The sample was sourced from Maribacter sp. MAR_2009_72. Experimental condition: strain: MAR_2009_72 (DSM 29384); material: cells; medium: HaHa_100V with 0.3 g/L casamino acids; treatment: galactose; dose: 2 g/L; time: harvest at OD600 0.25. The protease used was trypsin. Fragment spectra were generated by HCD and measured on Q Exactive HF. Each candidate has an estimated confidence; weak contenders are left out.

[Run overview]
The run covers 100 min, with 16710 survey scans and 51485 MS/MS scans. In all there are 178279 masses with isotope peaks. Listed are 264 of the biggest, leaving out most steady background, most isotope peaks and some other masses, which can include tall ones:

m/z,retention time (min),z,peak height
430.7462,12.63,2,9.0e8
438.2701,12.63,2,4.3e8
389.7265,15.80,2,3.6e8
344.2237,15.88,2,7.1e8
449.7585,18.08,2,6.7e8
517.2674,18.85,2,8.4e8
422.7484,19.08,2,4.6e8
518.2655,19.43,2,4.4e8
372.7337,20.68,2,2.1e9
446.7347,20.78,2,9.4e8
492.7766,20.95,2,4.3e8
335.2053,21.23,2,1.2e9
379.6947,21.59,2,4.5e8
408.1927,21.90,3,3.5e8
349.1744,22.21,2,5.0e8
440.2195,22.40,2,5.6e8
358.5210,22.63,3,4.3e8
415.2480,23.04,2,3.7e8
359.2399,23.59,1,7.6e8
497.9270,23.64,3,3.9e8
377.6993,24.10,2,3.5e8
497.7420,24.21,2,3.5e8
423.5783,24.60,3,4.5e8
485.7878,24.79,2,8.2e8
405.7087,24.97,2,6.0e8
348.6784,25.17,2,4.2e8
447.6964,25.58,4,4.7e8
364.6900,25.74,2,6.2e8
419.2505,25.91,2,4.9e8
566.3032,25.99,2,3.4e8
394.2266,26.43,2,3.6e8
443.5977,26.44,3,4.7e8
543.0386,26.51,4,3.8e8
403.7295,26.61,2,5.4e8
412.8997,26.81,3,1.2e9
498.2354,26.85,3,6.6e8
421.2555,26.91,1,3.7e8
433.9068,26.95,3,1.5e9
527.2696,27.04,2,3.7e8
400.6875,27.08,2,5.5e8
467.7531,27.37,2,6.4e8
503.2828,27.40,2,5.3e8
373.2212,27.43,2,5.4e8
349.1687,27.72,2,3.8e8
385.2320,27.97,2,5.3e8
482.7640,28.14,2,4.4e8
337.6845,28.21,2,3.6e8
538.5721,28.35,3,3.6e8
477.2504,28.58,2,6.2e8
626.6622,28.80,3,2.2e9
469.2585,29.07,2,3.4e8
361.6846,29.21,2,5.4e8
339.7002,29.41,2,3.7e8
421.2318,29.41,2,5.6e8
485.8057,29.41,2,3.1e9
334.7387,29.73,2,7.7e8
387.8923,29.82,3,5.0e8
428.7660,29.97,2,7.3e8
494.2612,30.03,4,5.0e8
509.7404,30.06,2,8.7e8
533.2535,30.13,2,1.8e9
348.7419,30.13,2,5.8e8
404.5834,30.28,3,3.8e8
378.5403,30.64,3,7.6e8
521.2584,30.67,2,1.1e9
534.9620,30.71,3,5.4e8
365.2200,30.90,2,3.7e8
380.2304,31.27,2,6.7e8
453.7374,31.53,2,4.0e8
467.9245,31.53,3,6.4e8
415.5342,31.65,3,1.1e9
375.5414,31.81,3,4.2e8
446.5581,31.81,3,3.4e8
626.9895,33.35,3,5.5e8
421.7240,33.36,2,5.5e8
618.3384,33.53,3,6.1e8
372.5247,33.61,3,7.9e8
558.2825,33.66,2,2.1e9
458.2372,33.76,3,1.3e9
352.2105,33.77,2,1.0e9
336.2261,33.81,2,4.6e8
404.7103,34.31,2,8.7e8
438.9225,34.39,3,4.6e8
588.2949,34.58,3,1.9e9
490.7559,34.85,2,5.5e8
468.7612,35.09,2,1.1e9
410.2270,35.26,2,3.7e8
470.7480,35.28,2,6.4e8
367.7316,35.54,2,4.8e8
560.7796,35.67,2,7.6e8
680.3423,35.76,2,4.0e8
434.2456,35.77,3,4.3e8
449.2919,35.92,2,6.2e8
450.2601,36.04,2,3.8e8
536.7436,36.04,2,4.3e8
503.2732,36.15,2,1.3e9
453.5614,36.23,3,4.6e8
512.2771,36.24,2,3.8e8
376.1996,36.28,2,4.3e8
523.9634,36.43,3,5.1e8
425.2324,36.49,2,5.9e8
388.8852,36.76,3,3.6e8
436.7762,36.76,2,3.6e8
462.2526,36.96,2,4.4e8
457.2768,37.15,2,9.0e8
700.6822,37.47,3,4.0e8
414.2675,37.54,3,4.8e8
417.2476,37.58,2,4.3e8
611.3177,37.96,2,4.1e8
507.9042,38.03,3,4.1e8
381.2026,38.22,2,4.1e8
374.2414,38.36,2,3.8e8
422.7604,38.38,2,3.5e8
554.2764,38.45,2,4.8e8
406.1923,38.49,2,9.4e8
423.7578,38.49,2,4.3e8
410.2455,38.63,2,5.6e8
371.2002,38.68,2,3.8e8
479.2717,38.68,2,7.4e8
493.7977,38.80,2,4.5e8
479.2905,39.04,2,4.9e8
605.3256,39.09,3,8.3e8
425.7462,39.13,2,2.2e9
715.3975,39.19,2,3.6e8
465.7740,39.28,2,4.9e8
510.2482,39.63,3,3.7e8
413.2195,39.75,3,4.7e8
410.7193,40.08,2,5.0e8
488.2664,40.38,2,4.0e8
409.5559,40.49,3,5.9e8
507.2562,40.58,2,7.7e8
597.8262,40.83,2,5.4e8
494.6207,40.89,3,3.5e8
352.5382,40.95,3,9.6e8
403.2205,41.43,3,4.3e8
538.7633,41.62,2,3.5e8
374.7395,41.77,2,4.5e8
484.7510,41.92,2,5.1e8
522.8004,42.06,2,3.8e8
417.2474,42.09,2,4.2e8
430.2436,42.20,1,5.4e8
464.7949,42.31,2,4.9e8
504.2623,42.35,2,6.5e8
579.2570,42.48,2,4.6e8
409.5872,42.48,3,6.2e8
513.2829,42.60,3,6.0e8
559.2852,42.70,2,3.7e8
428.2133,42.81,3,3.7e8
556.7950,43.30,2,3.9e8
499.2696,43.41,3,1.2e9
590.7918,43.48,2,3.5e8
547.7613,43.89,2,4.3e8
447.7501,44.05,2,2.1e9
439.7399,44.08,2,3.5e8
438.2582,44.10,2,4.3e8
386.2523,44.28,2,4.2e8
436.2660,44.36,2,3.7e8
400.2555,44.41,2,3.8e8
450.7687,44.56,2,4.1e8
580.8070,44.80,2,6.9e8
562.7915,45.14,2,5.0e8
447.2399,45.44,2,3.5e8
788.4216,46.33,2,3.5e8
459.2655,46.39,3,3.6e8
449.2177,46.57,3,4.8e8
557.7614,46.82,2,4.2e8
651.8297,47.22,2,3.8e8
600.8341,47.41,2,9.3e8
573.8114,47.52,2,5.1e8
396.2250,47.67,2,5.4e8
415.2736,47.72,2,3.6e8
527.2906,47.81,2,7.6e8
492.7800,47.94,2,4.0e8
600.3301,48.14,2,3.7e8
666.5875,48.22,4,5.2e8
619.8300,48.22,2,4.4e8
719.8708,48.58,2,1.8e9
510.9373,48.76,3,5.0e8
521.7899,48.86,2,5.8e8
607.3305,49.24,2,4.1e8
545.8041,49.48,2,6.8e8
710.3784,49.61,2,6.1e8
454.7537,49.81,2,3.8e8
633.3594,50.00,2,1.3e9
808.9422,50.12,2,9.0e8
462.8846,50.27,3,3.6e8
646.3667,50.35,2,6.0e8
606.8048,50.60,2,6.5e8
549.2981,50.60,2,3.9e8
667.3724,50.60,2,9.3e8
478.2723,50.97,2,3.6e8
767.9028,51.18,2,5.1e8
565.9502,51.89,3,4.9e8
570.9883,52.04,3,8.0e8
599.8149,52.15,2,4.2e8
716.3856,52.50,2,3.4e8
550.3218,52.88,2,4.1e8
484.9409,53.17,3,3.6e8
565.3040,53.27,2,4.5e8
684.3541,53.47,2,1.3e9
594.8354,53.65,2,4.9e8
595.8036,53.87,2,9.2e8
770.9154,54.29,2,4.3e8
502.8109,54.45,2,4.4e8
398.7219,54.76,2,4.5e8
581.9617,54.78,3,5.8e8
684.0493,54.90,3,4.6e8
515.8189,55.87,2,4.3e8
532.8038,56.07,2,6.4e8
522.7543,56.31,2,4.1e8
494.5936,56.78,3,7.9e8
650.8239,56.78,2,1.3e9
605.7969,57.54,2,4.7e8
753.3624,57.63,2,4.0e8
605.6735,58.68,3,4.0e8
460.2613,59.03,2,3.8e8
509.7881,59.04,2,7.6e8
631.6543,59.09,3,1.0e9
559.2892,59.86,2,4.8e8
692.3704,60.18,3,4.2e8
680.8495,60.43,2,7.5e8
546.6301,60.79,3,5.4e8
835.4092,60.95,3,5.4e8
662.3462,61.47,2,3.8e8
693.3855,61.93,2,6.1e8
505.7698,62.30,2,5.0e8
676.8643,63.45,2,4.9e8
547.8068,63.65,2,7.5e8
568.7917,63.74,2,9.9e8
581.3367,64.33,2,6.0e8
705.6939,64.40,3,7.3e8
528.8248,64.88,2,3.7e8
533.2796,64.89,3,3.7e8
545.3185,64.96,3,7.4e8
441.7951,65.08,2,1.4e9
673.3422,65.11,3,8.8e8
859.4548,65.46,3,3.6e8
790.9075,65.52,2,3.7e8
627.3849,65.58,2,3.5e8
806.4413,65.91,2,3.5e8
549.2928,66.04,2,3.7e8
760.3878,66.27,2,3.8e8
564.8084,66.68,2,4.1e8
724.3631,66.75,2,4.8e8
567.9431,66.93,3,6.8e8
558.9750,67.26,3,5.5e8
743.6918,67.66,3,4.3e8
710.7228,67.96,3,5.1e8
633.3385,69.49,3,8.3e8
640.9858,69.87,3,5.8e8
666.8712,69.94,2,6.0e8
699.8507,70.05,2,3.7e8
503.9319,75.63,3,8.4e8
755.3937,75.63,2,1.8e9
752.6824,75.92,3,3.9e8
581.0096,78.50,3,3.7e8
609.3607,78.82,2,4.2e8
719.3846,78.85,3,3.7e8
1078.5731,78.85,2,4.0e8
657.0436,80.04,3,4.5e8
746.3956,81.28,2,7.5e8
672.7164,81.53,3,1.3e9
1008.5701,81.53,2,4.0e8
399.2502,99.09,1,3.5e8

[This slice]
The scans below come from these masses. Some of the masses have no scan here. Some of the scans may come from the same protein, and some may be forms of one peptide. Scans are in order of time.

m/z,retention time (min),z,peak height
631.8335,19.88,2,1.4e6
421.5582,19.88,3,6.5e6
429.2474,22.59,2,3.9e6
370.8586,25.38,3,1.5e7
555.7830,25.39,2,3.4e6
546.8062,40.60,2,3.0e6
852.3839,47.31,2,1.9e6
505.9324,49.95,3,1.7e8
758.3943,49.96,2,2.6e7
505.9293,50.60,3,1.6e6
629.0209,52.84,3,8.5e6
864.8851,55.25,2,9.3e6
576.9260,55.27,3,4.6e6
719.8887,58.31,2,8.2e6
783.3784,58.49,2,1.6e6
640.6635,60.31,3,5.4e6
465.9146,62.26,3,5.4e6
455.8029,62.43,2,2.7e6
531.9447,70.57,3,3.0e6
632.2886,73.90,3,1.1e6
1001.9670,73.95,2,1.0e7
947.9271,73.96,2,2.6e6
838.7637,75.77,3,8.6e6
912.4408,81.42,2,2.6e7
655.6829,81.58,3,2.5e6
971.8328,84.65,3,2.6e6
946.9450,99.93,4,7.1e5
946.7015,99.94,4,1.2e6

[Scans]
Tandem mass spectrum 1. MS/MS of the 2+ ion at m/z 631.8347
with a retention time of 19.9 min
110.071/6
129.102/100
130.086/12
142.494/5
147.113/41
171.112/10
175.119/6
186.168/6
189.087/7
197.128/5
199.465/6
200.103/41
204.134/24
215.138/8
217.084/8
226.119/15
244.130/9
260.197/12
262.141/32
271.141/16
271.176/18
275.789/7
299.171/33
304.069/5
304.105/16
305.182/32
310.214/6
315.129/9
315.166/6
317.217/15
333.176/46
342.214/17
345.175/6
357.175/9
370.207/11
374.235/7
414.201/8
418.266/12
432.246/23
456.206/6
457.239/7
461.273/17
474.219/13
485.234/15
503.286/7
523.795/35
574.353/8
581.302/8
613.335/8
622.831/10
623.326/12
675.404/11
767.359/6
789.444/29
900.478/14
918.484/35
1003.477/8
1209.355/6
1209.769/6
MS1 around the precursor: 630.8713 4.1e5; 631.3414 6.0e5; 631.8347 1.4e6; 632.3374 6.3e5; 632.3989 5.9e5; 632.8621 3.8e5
Proposed peptide: TDKENTLSNIK
Assignment confidence: 99%
Peak labels:
- 147.113: y1
- 260.197: y2
- 374.235: y3
- 461.273: y4
- 574.353: y5
- 675.404: y6
- 789.444: y7
- 918.484: y8
- 523.795: y9++
- 581.302: y10++
- 217.084: b2
- 345.175: b3
- 474.219: b4
- 1003.477: b9
- 129.102: y1-H2O
- 130.086: y1-NH3
- 900.478: y8-H2O
- 456.206: b4-H2O
- 189.087: a2
- 622.831: precursor-H2O++
- 623.326: precursor-NH3++
- 315.166: internal LSN

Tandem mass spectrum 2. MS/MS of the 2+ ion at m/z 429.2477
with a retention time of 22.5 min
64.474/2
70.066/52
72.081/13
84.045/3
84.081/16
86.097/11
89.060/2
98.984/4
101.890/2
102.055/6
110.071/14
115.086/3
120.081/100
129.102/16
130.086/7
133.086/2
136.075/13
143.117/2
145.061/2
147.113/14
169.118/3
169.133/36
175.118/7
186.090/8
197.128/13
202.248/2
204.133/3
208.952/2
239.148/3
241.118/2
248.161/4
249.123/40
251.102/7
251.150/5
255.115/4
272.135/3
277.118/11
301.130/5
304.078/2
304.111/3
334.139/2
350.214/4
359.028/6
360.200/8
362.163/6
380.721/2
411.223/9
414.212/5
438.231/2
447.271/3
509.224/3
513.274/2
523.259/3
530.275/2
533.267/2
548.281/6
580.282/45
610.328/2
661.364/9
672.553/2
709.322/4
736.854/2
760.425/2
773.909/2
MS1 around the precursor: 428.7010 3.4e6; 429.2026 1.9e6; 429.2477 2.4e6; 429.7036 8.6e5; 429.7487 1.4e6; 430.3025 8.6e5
Proposed peptide: PVLHYTK
Assignment confidence: 99%
Peak labels:
- 147.113: y1
- 248.161: y2
- 411.223: y3
- 548.281: y4
- 661.364: y5
- 760.425: y6
- 380.721: y6++
- 197.128: b2
- 447.271: b4
- 610.328: b5
- 129.102: y1-H2O
- 130.086: y1-NH3
- 530.275: y4-H2O
- 169.133: a2
- 414.212: internal LHY
- 70.066: imm. P
- 72.081: imm. V
- 84.081: imm. K-NH3
- 86.097: imm. L/I
- 110.071: imm. H
- 136.075: imm. Y

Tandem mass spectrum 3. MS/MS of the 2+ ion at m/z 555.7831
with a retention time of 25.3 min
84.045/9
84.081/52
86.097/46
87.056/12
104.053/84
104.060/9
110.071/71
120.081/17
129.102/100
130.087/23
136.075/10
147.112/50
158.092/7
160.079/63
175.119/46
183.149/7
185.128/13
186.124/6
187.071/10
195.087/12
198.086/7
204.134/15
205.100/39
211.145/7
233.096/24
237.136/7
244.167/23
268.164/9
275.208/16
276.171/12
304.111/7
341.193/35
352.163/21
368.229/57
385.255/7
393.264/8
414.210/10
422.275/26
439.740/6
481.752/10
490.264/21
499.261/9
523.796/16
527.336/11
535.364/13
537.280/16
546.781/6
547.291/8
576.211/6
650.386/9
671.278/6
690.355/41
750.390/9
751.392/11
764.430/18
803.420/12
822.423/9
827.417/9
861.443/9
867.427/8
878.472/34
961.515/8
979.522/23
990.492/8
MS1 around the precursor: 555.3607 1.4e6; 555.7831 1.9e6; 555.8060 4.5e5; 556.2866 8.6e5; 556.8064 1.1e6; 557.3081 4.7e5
Proposed peptide: MTNNDIFKK
Assignment confidence: 99%
Peak labels:
- 147.112: y1
- 275.208: y2
- 422.275: y3
- 535.364: y4
- 650.386: y5
- 764.430: y6
- 878.472: y7
- 439.740: y7++
- 979.522: y8
- 490.264: y8++
- 233.096: b2
- 576.211: b5
- 129.102: y1-H2O
- 130.087: y1-NH3
- 861.443: y7-NH3
- 961.515: y8-H2O
- 481.752: y8-NH3++
- 671.278: b6-H2O
- 205.100: a2
- 546.781: precursor-H2O++
- 84.081: imm. K-NH3
- 86.097: imm. L/I
- 87.056: imm. N
- 104.053: imm. M
- 120.081: imm. F

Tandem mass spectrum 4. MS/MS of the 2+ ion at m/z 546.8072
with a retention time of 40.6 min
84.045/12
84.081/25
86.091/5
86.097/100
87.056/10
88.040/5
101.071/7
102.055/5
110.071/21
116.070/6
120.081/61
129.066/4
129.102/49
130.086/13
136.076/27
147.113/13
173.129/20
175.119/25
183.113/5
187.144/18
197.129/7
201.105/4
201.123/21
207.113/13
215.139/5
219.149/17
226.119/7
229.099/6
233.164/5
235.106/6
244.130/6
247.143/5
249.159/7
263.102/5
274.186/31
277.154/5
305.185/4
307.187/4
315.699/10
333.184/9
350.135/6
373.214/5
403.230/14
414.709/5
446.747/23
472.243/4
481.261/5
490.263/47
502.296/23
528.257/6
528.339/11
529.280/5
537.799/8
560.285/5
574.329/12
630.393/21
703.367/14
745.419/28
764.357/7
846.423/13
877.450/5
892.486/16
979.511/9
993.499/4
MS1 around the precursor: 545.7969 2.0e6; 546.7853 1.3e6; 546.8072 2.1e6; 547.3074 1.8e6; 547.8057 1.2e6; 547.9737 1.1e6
Proposed peptide: LSDFNQKLK
Assignment confidence: 30%
Runners-up: LSFDNQKLK (confidence 15%); LSFELAEKR (confidence 5%)
Peak labels, taking the likeliest candidate:
- 147.113: y1
- 630.393: y5
- 315.699: y5++
- 892.486: y7
- 446.747: y7++
- 979.511: y8
- 490.263: y8++
- 201.123: b2
- 129.102: y1-H2O
- 130.086: y1-NH3
- 307.187: y5-NH3++
- 481.261: y8-H2O++
- 183.113: b2-H2O
- 173.129: a2
- 537.799: precursor-H2O++
- 235.106: internal DF-CO
- 263.102: internal DF
- 350.135: internal SDF
- 84.045: imm. Q-NH3
- 84.081: imm. K-NH3
- 86.097: imm. L/I
- 87.056: imm. N
- 88.040: imm. D
- 101.071: imm. Q
- 120.081: imm. F

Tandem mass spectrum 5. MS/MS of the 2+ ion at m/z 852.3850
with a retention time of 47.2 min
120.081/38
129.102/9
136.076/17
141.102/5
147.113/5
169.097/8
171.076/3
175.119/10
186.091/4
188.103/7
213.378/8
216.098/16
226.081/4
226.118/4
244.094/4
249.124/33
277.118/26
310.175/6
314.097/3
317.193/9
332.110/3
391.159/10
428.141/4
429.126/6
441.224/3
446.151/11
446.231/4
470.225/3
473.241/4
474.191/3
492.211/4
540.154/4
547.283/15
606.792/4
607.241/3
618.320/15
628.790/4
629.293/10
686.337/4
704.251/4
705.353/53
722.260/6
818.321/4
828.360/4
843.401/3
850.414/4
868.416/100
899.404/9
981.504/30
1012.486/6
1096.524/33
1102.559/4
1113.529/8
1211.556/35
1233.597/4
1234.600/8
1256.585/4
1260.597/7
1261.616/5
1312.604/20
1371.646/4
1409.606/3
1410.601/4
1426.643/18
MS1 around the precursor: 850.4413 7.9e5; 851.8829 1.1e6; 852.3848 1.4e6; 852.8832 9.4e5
Proposed peptide: FENTDDIYSATEAAR isolated at M+1
Assignment confidence: 99%
Peak labels:
- 175.119: y1
- 317.193: y3
- 446.231: y4
- 547.283: y5
- 618.320: y6
- 705.353: y7
- 868.416: y8
- 981.504: y9
- 1096.524: y10
- 1211.556: y11
- 1312.604: y12
- 1426.643: y13
- 277.118: b2
- 391.159: b3
- 492.211: b4
- 607.241: b5
- 722.260: b6
- 850.414: y8-H2O
- 1409.606: y13-NH3
- 474.191: b4-H2O
- 704.251: b6-H2O
- 818.321: b7-NH3
- 249.124: a2
- 188.103: internal NT-CO
- 216.098: internal NT
- 226.081: internal EN-H2O
- 244.094: internal EN
- 314.097: internal TDD-H2O
- 332.110: internal TDD
- 446.151: internal NTDD
- 120.081: imm. F
- 136.076: imm. Y
- 1410.601: y13-NH3 13C

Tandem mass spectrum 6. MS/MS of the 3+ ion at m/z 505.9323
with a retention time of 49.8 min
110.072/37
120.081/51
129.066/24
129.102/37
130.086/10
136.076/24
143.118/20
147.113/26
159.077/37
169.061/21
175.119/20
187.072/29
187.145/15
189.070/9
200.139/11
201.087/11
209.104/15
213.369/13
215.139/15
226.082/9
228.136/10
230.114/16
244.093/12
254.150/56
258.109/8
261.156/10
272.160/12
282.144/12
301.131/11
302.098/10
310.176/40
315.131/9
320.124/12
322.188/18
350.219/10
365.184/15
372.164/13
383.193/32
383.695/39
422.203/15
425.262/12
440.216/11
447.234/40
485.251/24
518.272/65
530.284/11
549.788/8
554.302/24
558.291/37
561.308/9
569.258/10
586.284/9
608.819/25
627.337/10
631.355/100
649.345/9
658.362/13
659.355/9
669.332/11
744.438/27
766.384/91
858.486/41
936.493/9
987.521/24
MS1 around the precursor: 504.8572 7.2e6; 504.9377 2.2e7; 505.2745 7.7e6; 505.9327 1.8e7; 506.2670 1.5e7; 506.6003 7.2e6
Proposed peptide: EGITGAENILAHYK
Assignment confidence: 99%
Peak labels:
- 147.113: y1
- 310.176: y2
- 447.234: y3
- 518.272: y4
- 631.355: y5
- 744.438: y6
- 858.486: y7
- 987.521: y8
- 558.291: y10++
- 608.819: y11++
- 187.072: b2
- 129.102: y1-H2O
- 130.086: y1-NH3
- 549.788: y10-NH3++
- 169.061: b2-H2O
- 282.144: b3-H2O
- 383.193: b4-H2O
- 440.216: b5-H2O
- 159.077: a2
- 272.160: a3
- 129.066: internal GA
- 187.145: internal IT-CO
- 200.139: internal NI-CO
- 201.087: internal AE
- 209.104: internal AH
- 215.139: internal IT
- 226.082: internal EN-H2O
- 228.136: internal NI
- 230.114: internal TGA
- 244.093: internal EN
- 258.109: internal GAE
- 301.131: internal HY
- 315.131: internal AEN
- 322.188: internal LAH
- 372.164: internal AHY
- 485.251: internal LAHY
- 110.072: imm. H
- 136.076: imm. Y
Further peaks fit a co-eluting peptide: MGEDFGIPDEHIR (3+, m/z 505.90): y1 175.119, b2 189.070, y3 425.262, y4 554.302, y5 669.332, y6 766.384, y8 936.493

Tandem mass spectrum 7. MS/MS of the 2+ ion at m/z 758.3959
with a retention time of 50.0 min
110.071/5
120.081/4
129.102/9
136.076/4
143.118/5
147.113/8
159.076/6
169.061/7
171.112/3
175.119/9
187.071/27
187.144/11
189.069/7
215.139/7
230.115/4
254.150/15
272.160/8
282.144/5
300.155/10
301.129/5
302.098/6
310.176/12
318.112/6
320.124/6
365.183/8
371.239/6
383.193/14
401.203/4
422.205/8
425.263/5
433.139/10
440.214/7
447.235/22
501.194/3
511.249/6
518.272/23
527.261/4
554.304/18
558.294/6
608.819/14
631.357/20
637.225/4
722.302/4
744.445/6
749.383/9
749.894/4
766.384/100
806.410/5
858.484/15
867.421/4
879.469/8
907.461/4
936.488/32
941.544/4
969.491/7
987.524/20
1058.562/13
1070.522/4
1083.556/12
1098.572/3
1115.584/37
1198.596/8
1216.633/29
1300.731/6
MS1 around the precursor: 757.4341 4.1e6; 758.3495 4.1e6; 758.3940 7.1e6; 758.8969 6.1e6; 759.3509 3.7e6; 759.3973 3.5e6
The same neutral mass as scan 6, in a different charge state and at about the same time. The peaks in common include that scan's y3, y4, y5, y6, y7, y8, y10++ and y11++.
Proposed peptide: EGITGAENILAHYK
Assignment confidence: 99%
Peak labels:
- 147.113: y1
- 310.176: y2
- 447.235: y3
- 518.272: y4
- 631.357: y5
- 744.445: y6
- 858.484: y7
- 987.524: y8
- 1058.562: y9
- 1115.584: y10
- 558.294: y10++
- 1216.633: y11
- 608.819: y11++
- 187.071: b2
- 300.155: b3
- 401.203: b4
- 129.102: y1-H2O
- 169.061: b2-H2O
- 282.144: b3-H2O
- 383.193: b4-H2O
- 440.214: b5-H2O
- 511.249: b6-H2O
- 867.421: b9-H2O
- 159.076: a2
- 272.160: a3
- 749.383: precursor-H2O++
- 143.118: internal GI-CO
- 171.112: internal GI
- 187.144: internal IT-CO
- 215.139: internal IT
- 230.115: internal TGA
- 301.129: internal HY
- 110.071: imm. H
- 136.076: imm. Y

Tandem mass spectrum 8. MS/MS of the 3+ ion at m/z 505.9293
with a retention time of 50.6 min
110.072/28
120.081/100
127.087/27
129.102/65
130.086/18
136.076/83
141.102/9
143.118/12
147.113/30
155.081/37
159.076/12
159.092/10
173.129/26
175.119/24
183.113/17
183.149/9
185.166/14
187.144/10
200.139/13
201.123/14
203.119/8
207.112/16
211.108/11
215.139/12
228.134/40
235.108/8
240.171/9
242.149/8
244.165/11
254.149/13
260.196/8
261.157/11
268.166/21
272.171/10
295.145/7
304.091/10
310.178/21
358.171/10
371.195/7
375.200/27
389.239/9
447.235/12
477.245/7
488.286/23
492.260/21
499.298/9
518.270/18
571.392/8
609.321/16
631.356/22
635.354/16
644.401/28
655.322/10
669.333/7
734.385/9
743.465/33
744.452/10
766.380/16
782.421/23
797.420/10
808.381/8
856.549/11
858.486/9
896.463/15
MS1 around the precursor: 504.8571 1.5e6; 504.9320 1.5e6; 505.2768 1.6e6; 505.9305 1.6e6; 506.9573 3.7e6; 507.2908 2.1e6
The same precursor as scan 6. Shared peaks include that scan's y1, y2, y3, y4, y5, y6 and y7.
Proposed peptide: EGITGAENILAHYK
Assignment confidence: 90%
Peak labels:
- 147.113: y1
- 310.178: y2
- 447.235: y3
- 518.270: y4
- 631.356: y5
- 744.452: y6
- 858.486: y7
- 129.102: y1-H2O
- 130.086: y1-NH3
- 159.076: a2
- 110.072: imm. H
- 136.076: imm. Y
Further peaks fit a co-eluting peptide: INFFINNK (2+, m/z 505.28): b2 228.134, y2 261.157, y3 375.200, y4 488.286, b5 635.354, y6 782.421, y7 896.463

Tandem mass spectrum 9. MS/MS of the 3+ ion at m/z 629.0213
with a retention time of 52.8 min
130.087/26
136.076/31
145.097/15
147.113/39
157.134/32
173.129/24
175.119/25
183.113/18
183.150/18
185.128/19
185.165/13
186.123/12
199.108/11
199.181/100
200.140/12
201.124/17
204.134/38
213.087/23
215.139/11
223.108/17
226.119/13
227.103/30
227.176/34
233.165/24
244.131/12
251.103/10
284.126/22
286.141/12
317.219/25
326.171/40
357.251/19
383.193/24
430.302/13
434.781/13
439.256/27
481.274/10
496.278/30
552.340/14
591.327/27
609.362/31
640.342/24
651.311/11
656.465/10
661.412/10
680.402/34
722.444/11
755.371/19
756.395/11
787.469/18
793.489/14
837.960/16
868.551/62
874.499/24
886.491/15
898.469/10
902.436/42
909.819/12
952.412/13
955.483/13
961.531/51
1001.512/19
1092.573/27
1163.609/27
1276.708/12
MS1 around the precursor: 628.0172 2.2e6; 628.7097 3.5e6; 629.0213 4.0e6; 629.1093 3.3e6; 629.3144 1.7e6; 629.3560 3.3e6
Proposed peptide: IPGEVLLGMATATSKPATK
Assignment confidence: 90%
Peak labels:
- 147.113: y1
- 1163.609: y12
- 1276.708: y13
- 837.960: y17++
- 886.491: y18++
- 591.327: y18+++
- 496.278: b5
- 609.362: b6
- 722.444: b7
- 130.087: y1-NH3
- 183.150: a2

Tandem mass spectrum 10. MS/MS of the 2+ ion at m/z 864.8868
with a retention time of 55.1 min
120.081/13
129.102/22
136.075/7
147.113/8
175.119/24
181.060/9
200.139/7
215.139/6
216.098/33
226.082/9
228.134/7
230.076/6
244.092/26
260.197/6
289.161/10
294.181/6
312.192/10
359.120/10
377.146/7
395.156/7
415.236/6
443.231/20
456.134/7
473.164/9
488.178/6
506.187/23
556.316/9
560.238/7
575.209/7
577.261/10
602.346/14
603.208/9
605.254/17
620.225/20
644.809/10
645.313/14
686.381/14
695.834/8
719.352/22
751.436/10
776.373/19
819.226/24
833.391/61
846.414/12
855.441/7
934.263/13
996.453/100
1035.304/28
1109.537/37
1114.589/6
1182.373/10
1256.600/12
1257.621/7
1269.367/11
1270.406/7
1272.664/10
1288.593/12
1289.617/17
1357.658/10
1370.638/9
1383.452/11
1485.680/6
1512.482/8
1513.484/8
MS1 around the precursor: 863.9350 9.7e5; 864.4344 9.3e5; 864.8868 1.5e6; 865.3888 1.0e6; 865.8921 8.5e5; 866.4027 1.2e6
Proposed peptide: NEDNFIYGGPGFENR
Assignment confidence: 99%
Peak labels:
- 175.119: y1
- 289.161: y2
- 719.352: y6
- 776.373: y7
- 833.391: y8
- 996.453: y9
- 1109.537: y10
- 1256.600: y11
- 1370.638: y12
- 1485.680: y13
- 244.092: b2
- 359.120: b3
- 473.164: b4
- 620.225: b5
- 226.082: b2-H2O
- 456.134: b4-NH3
- 603.208: b5-NH3
- 216.098: a2
- 230.076: internal DN
- 377.146: internal DNF
- 506.187: internal EDNF
- 120.081: imm. F
- 136.075: imm. Y

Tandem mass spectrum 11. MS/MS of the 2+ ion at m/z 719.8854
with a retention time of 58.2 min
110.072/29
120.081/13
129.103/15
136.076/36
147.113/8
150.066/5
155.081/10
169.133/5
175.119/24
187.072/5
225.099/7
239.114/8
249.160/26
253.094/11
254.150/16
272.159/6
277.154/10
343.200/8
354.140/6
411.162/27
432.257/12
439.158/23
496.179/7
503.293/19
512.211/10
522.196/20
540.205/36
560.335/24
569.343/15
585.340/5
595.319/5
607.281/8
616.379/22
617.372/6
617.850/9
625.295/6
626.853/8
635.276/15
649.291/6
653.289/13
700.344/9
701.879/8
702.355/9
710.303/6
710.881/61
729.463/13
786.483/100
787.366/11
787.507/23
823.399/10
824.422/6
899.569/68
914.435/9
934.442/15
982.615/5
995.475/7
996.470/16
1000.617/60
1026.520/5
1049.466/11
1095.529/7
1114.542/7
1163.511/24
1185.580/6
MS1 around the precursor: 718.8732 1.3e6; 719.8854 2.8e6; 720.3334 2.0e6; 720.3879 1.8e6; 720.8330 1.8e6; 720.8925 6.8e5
Proposed peptide: GEDHTIGLLAGVTR
Assignment confidence: 99%
Peak labels:
- 175.119: y1
- 432.257: y4
- 503.293: y5
- 616.379: y6
- 729.463: y7
- 786.483: y8
- 899.569: y9
- 1000.617: y10
- 569.343: y11++
- 626.853: y12++
- 187.072: b2
- 439.158: b4
- 540.205: b5
- 653.289: b6
- 823.399: b8
- 560.335: y11-H2O++
- 617.850: y12-H2O++
- 522.196: b5-H2O
- 635.276: b6-H2O
- 411.162: a4
- 512.211: a5
- 625.295: a6
- 710.881: precursor-H2O++
- 225.099: internal DH-CO
- 239.114: internal HT
- 253.094: internal DH
- 254.150: internal TIG-H2O
- 272.159: internal TIG
- 354.140: internal DHT
- 110.072: imm. H

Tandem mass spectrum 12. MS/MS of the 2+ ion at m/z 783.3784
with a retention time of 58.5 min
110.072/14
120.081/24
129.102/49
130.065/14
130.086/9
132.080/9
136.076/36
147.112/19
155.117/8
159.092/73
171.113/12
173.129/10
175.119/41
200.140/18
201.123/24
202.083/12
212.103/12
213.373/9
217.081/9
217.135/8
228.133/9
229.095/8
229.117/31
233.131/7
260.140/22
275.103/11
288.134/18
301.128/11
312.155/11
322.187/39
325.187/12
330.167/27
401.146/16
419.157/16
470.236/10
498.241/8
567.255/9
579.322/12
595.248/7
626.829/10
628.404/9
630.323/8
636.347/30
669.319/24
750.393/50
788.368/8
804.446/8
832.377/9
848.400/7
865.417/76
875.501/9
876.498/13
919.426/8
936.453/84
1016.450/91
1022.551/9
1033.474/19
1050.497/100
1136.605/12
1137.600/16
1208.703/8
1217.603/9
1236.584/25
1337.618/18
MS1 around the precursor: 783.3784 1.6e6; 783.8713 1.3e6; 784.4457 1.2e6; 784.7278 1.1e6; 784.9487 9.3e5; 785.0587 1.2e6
Proposed peptide: IDTWNADNGGSLFR
Assignment confidence: 90%
Peak labels:
- 175.119: y1
- 322.187: y2
- 579.322: y5
- 636.347: y6
- 750.393: y7
- 865.417: y8
- 936.453: y9
- 1050.497: y10
- 1236.584: y11
- 1337.618: y12
- 669.319: y12++
- 229.117: b2
- 330.167: b3
- 848.400: y8-NH3
- 919.426: y9-NH3
- 1033.474: y10-NH3
- 312.155: b3-H2O
- 498.241: b4-H2O
- 201.123: a2
- 202.083: internal GGS
- 217.081: internal DT
- 229.095: internal NGG
- 260.140: internal TW-CO
- 288.134: internal TW
- 301.128: internal WN
- 120.081: imm. F
- 159.092: imm. W

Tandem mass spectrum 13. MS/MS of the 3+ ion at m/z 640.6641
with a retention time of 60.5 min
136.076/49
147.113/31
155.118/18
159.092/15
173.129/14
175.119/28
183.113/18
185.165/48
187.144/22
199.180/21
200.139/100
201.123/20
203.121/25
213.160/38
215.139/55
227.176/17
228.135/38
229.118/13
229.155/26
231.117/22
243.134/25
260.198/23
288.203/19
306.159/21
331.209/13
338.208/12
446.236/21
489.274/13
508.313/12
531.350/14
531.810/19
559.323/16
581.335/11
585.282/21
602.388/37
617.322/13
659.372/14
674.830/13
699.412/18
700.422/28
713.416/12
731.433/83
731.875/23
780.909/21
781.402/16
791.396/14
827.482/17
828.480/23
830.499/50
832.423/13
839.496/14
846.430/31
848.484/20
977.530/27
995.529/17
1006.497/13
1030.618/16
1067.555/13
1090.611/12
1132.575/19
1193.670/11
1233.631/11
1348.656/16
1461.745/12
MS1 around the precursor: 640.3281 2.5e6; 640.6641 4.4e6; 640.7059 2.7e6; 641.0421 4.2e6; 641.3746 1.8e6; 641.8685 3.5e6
Proposed peptide: NIMVLDTSEEKLEELR isolated at M+1
Assignment confidence: 98%
Peak labels:
- 175.119: y1
- 288.203: y2
- 659.372: y5
- 1132.575: y9
- 1233.631: y10
- 617.322: y10++
- 1348.656: y11
- 674.830: y11++
- 1461.745: y12
- 780.909: y13++
- 846.430: y14++
- 228.135: b2
- 200.139: a2

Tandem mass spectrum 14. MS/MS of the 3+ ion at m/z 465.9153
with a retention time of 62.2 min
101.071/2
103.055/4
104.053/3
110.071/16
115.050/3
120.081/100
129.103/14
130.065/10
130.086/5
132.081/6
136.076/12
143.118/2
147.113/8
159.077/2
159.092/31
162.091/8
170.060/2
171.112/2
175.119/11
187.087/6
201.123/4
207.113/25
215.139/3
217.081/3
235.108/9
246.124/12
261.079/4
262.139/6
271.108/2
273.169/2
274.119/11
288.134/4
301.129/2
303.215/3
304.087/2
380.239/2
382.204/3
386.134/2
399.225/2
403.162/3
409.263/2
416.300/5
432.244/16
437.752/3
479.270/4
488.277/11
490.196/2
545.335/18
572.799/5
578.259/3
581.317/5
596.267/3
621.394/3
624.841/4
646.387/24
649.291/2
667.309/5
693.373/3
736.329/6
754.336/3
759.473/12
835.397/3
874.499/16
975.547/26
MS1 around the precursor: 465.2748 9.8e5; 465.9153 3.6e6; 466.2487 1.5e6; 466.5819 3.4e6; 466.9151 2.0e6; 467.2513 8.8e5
Proposed peptide: FSWTDITELKR
Assignment confidence: 99%
Peak labels:
- 175.119: y1
- 303.215: y2
- 416.300: y3
- 545.335: y4
- 646.387: y5
- 759.473: y6
- 380.239: y6++
- 874.499: y7
- 437.752: y7++
- 975.547: y8
- 488.277: y8++
- 581.317: y9++
- 235.108: b2
- 479.270: y8-H2O++
- 572.799: y9-NH3++
- 207.113: a2
- 215.139: internal IT
- 217.081: internal TD
- 246.124: internal SW-CO
- 274.119: internal SW
- 288.134: internal WT
- 403.162: internal WTD
- 490.196: internal SWTD
- 120.081: imm. F
- 159.092: imm. W

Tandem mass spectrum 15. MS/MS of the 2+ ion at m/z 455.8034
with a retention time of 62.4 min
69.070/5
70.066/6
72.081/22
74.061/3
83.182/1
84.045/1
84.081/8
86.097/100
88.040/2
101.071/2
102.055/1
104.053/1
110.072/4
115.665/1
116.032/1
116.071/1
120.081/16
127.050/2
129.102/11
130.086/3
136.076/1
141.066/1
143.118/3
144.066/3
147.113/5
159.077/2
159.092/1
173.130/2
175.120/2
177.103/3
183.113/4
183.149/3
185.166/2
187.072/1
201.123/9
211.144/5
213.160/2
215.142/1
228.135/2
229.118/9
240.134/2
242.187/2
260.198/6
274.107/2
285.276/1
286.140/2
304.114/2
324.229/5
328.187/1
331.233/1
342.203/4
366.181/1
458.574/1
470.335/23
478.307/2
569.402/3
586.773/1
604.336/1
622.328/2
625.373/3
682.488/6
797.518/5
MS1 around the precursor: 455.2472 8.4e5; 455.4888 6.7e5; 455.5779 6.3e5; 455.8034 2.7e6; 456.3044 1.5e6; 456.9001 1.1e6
Proposed peptide: IDLVPILK
Assignment confidence: 99%
Peak labels:
- 147.113: y1
- 260.198: y2
- 470.335: y4
- 569.402: y5
- 682.488: y6
- 797.518: y7
- 229.118: b2
- 342.203: b3
- 129.102: y1-H2O
- 130.086: y1-NH3
- 242.187: y2-H2O
- 201.123: a2
- 183.149: internal PI-CO
- 185.166: internal LV-CO
- 211.144: internal PI
- 213.160: internal LV
- 324.229: internal PIL
- 328.187: internal DLV
- 70.066: imm. P
- 72.081: imm. V
- 84.081: imm. K-NH3
- 86.097: imm. L/I
- 88.040: imm. D

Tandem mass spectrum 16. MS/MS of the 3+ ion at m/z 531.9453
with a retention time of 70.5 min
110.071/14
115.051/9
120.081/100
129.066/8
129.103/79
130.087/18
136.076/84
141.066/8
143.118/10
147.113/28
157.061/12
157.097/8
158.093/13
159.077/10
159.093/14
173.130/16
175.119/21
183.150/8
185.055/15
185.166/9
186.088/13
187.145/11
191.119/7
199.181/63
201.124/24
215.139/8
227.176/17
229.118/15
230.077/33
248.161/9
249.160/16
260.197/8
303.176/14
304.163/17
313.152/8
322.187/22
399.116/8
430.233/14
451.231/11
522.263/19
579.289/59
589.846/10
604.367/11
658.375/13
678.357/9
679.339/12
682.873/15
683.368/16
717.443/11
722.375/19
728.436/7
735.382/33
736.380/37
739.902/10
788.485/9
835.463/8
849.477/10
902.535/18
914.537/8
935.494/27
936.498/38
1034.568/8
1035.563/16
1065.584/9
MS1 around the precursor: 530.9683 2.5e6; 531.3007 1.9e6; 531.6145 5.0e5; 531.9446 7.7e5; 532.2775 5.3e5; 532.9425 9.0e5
Proposed peptide: NN[+0.9840]ADIYNAIKDLTK
Assignment confidence: 60%
Runners-up: N[+0.9840]NADIYNAIKDLTK (confidence 25%)
Peak labels, taking the likeliest candidate:
- 147.113: y1
- 248.161: y2
- 604.367: y5
- 717.443: y6
- 788.485: y7
- 902.535: y8
- 1065.584: y9
- 589.846: y10++
- 682.873: y12++
- 230.077: b2
- 129.103: y1-H2O
- 130.087: y1-NH3
- 399.116: b4-NH3
- 136.076: imm. Y

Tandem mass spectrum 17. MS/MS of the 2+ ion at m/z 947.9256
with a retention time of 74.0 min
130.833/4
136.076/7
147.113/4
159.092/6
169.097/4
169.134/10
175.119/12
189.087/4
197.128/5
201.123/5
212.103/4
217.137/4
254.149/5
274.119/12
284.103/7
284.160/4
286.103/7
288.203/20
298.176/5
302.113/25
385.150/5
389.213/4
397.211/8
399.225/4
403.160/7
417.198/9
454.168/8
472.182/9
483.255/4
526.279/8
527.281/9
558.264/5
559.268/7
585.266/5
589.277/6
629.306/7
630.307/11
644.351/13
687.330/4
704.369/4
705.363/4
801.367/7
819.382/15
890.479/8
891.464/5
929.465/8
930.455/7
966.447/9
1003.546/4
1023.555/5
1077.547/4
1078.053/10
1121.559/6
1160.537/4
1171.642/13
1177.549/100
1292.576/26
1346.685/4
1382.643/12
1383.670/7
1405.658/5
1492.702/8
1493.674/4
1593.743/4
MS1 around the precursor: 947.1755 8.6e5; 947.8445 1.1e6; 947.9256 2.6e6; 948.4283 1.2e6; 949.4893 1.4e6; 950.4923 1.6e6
Proposed peptide: DWTSLDPNFGTEEDLR
Assignment confidence: 99%
Peak labels:
- 175.119: y1
- 288.203: y2
- 819.382: y7
- 966.447: y8
- 1177.549: y10
- 589.277: y10++
- 1292.576: y11
- 1405.658: y12
- 1492.702: y13
- 1593.743: y14
- 302.113: b2
- 403.160: b3
- 801.367: y7-H2O
- 284.103: b2-H2O
- 385.150: b3-H2O
- 472.182: b4-H2O
- 585.266: b5-H2O
- 274.119: a2
- 189.087: internal TS
- 201.123: internal SL
- 212.103: internal PN
- 417.198: internal TSLD
- 159.092: imm. W

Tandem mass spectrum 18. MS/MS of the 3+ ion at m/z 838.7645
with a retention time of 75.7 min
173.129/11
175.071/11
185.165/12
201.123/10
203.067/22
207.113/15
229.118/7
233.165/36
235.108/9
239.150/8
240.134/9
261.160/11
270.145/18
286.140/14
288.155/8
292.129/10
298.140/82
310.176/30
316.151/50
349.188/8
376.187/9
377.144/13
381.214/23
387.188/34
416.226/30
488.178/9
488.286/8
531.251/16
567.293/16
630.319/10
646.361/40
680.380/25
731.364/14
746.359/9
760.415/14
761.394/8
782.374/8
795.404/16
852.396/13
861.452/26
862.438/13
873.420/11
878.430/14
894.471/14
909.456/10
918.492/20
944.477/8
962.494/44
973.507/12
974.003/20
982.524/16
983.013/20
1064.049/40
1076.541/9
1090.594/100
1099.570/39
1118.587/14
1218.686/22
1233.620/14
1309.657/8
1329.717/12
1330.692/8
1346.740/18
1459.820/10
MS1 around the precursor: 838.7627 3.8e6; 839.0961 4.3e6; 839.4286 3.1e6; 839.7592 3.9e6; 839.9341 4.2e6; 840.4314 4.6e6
Proposed peptide: DSIAYQNDFLQKPVVDLWAYK isolated at M+1
Assignment confidence: 99%
Peak labels:
- 310.176: y2
- 381.214: y3
- 567.293: y4
- 680.380: y5
- 795.404: y6
- 894.471: y7
- 1090.594: y9
- 1218.686: y10
- 1346.740: y11
- 1459.820: y12
- 918.492: y15++
- 982.524: y16++
- 1064.049: y17++
- 1099.570: y18++
- 203.067: b2
- 316.151: b3
- 387.188: b4
- 974.003: b17++
- 1329.717: y11-NH3
- 973.507: y16-H2O++
- 298.140: b3-H2O
- 175.071: a2
- 288.155: a3
- 173.129: internal SI-CO
- 201.123: internal SI
- 207.113: internal AY-CO
- 229.118: internal DL
- 233.165: internal FL-CO
- 235.108: internal AY
- 261.160: internal FL
- 292.129: internal YQ
- 376.187: internal DFL
- 377.144: internal NDF

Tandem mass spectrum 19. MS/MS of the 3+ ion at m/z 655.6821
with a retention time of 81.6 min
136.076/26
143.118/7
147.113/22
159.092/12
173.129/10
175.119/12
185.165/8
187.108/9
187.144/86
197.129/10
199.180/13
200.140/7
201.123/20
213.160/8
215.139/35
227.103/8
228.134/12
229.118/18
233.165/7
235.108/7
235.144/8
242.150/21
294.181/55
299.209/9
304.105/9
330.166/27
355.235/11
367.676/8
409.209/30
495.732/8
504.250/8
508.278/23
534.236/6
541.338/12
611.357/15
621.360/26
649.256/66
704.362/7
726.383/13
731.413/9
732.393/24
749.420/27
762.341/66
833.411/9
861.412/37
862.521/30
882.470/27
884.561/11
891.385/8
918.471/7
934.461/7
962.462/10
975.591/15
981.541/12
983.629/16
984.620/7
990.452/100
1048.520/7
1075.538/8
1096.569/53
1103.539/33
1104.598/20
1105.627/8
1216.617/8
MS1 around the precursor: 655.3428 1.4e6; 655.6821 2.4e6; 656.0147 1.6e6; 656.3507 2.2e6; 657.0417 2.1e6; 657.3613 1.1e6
Proposed peptide: FRDDDIVEILQLVDFK
Assignment confidence: 99%
Peak labels:
- 147.113: y1
- 294.181: y2
- 409.209: y3
- 508.278: y4
- 621.360: y5
- 749.420: y6
- 975.591: y8
- 534.236: b4
- 649.256: b5
- 762.341: b6
- 861.412: b7
- 990.452: b8
- 495.732: b8++
- 1103.539: b9
- 1216.617: b10
- 731.413: y6-H2O
- 732.393: y6-NH3
- 833.411: a7
- 962.462: a8
- 1075.538: a9
- 185.165: internal IV-CO
- 201.123: internal DI-CO
- 213.160: internal IV
- 229.118: internal DI
- 242.150: internal LQ
- 355.235: internal ILQ

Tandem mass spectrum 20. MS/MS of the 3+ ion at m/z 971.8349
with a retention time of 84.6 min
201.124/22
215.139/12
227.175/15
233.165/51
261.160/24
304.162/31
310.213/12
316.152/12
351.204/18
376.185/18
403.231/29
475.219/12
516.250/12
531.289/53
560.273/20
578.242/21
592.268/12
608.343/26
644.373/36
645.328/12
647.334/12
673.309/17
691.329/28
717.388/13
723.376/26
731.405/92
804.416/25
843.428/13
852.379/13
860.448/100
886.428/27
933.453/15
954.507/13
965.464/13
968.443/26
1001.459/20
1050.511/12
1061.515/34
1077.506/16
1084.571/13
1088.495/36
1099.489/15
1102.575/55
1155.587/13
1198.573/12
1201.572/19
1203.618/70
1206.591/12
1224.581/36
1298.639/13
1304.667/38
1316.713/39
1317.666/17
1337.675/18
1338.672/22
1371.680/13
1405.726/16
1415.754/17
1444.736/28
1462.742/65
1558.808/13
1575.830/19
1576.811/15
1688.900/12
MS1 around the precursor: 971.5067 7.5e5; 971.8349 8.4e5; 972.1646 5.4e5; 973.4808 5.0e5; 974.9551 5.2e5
Proposed peptide: FLDSDLLEQYLLGTTTELESLQVER isolated at M+1
Assignment confidence: 99%
Peak labels:
- 304.162: y2
- 403.231: y3
- 531.289: y4
- 644.373: y5
- 731.405: y6
- 860.448: y7
- 1102.575: y9
- 1203.618: y10
- 1304.667: y11
- 1405.726: y12
- 1462.742: y13
- 1575.830: y14
- 1688.900: y15
- 261.160: b2
- 376.185: b3
- 578.242: b5
- 691.329: b6
- 804.416: b7
- 933.453: b8
- 1061.515: b9
- 1224.581: b10
- 1337.675: b11
- 843.428: y7-NH3
- 1084.571: y9-H2O
- 1444.736: y13-H2O
- 1558.808: y14-NH3
- 1317.666: y23-H2O++
- 233.165: a2
- 201.124: internal SL
- 227.175: internal LL
- 316.152: internal LDS
- 1338.672: b11 13C

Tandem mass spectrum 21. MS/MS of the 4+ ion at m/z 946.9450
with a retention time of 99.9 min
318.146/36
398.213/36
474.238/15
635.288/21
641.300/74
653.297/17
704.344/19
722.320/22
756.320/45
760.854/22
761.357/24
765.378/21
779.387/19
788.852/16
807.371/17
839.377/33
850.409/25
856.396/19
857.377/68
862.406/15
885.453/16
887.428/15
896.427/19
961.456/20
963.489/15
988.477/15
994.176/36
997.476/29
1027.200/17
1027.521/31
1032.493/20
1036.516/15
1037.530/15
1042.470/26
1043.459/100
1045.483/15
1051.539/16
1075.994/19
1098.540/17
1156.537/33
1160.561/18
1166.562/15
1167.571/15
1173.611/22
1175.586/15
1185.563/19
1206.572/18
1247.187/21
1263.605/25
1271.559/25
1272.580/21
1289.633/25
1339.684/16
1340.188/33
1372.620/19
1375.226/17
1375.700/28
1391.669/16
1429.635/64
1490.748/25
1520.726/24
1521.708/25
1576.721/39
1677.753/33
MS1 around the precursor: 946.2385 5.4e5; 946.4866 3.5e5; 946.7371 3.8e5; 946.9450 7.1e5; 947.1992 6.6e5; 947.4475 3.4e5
Proposed peptide: ATYSTFKPFYGQEISAAMLTFGTDIWTN[+0.9840]GADGGHK isolated at M+1
Assignment confidence: 90%
Peak labels:
- 398.213: y4
- 641.300: y7
- 756.320: y8
- 857.377: y9
- 1043.459: y10
- 1156.537: y11
- 1271.559: y12
- 1372.620: y13
- 1429.635: y14
- 1576.721: y15
- 788.852: y15++
- 1677.753: y16
- 839.377: y16++
- 961.456: y18++
- 1032.493: y20++
- 1075.994: y21++
- 1206.572: b10
- 1263.605: b11
- 1391.669: b12
- 1520.726: b13
- 760.854: b13++
- 896.427: b16++
- 997.476: b18++
- 318.146: b3-H2O
- 653.297: b6-H2O
- 887.428: b16-H2O++
- 988.477: b18-H2O++
- 1045.483: b19-NH3++
- 722.320: internal PFYGQE
- 761.357: b13++ 13C

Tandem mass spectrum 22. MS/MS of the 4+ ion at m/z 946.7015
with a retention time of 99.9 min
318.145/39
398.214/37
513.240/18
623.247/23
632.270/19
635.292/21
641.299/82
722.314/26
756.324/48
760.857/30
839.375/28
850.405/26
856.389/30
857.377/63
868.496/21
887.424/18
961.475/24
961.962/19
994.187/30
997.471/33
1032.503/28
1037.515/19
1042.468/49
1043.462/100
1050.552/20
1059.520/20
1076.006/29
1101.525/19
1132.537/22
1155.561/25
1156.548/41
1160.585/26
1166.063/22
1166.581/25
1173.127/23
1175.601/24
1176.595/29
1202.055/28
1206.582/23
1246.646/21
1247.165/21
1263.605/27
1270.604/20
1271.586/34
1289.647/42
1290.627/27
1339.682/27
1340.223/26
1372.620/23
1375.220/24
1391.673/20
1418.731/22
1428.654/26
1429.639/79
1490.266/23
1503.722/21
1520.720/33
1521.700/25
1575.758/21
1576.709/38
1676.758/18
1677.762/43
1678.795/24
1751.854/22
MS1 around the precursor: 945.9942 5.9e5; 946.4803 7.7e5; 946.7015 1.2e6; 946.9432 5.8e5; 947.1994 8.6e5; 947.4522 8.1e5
Proposed peptide: ATYSTFKPFYGQEISAAMLTFGTDIWTN[+0.9840]GADGGHK
Assignment confidence: 98%
Peak labels:
- 398.214: y4
- 513.240: y5
- 641.299: y7
- 756.324: y8
- 857.377: y9
- 1043.462: y10
- 1156.548: y11
- 1271.586: y12
- 1372.620: y13
- 1429.639: y14
- 1576.709: y15
- 1677.762: y16
- 839.375: y16++
- 1076.006: y21++
- 1132.537: y22++
- 1206.582: b10
- 1263.605: b11
- 1391.673: b12
- 1520.720: b13
- 760.857: b13++
- 997.471: b18++
- 318.145: b3-H2O
- 887.424: b16-H2O++
- 722.314: internal PFYGQE

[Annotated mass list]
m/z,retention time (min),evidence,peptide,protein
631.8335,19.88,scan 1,TDKENTLSNIK,-
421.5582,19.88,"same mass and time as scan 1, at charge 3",TDKENTLSNIK,-
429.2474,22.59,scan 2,PVLHYTK,-
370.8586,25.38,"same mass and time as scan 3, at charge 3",MTNNDIFKK,DUF1456 domain-containing protein (A0ABY0ULU9)
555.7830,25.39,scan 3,MTNNDIFKK,DUF1456 domain-containing protein (A0ABY0ULU9)
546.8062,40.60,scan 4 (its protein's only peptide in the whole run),LSDFNQKLK (only a guess),"Cell filamentation protein Fic (A0A223V380), if the peptide is right (rests on one peptide)"
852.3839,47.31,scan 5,FENTDDIYSATEAAR isolated at M+1,-
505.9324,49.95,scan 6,EGITGAENILAHYK,-
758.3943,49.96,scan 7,EGITGAENILAHYK,-
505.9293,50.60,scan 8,EGITGAENILAHYK,-
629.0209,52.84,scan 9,IPGEVLLGMATATSKPATK,DUF1456 domain-containing protein (A0ABY0ULU9)
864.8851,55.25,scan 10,NEDNFIYGGPGFENR,-
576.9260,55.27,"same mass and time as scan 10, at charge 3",NEDNFIYGGPGFENR,-
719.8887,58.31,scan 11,GEDHTIGLLAGVTR,-
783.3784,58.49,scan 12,IDTWNADNGGSLFR,-
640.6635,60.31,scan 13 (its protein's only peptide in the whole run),NIMVLDTSEEKLEELR isolated at M+1,proC (rests on one peptide)
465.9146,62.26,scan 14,FSWTDITELKR,-
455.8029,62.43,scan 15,IDLVPILK,-
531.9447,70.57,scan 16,NN[+0.9840]ADIYNAIKDLTK (uncertain),-
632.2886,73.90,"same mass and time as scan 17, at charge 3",DWTSLDPNFGTEEDLR,-
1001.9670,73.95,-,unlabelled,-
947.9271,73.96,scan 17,DWTSLDPNFGTEEDLR,-
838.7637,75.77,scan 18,DSIAYQNDFLQKPVVDLWAYK isolated at M+1,-
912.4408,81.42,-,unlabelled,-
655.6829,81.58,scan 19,FRDDDIVEILQLVDFK,DUF1456 domain-containing protein (A0ABY0ULU9)
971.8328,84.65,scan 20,FLDSDLLEQYLLGTTTELESLQVER isolated at M+1,-
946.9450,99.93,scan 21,ATYSTFKPFYGQEISAAMLTFGTDIWTN[+0.9840]GADGGHK isolated at M+1,-
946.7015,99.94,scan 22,ATYSTFKPFYGQEISAAMLTFGTDIWTN[+0.9840]GADGGHK,-

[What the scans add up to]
- Scans 3, 9 and 19: 3 peptides of DUF1456 domain-containing protein (SAMN05192545_2263, A0ABY0ULU9, Maribacter dokdonensis). These scans cover residues 1-9, 16-31 and 77-95 of its 125 residues.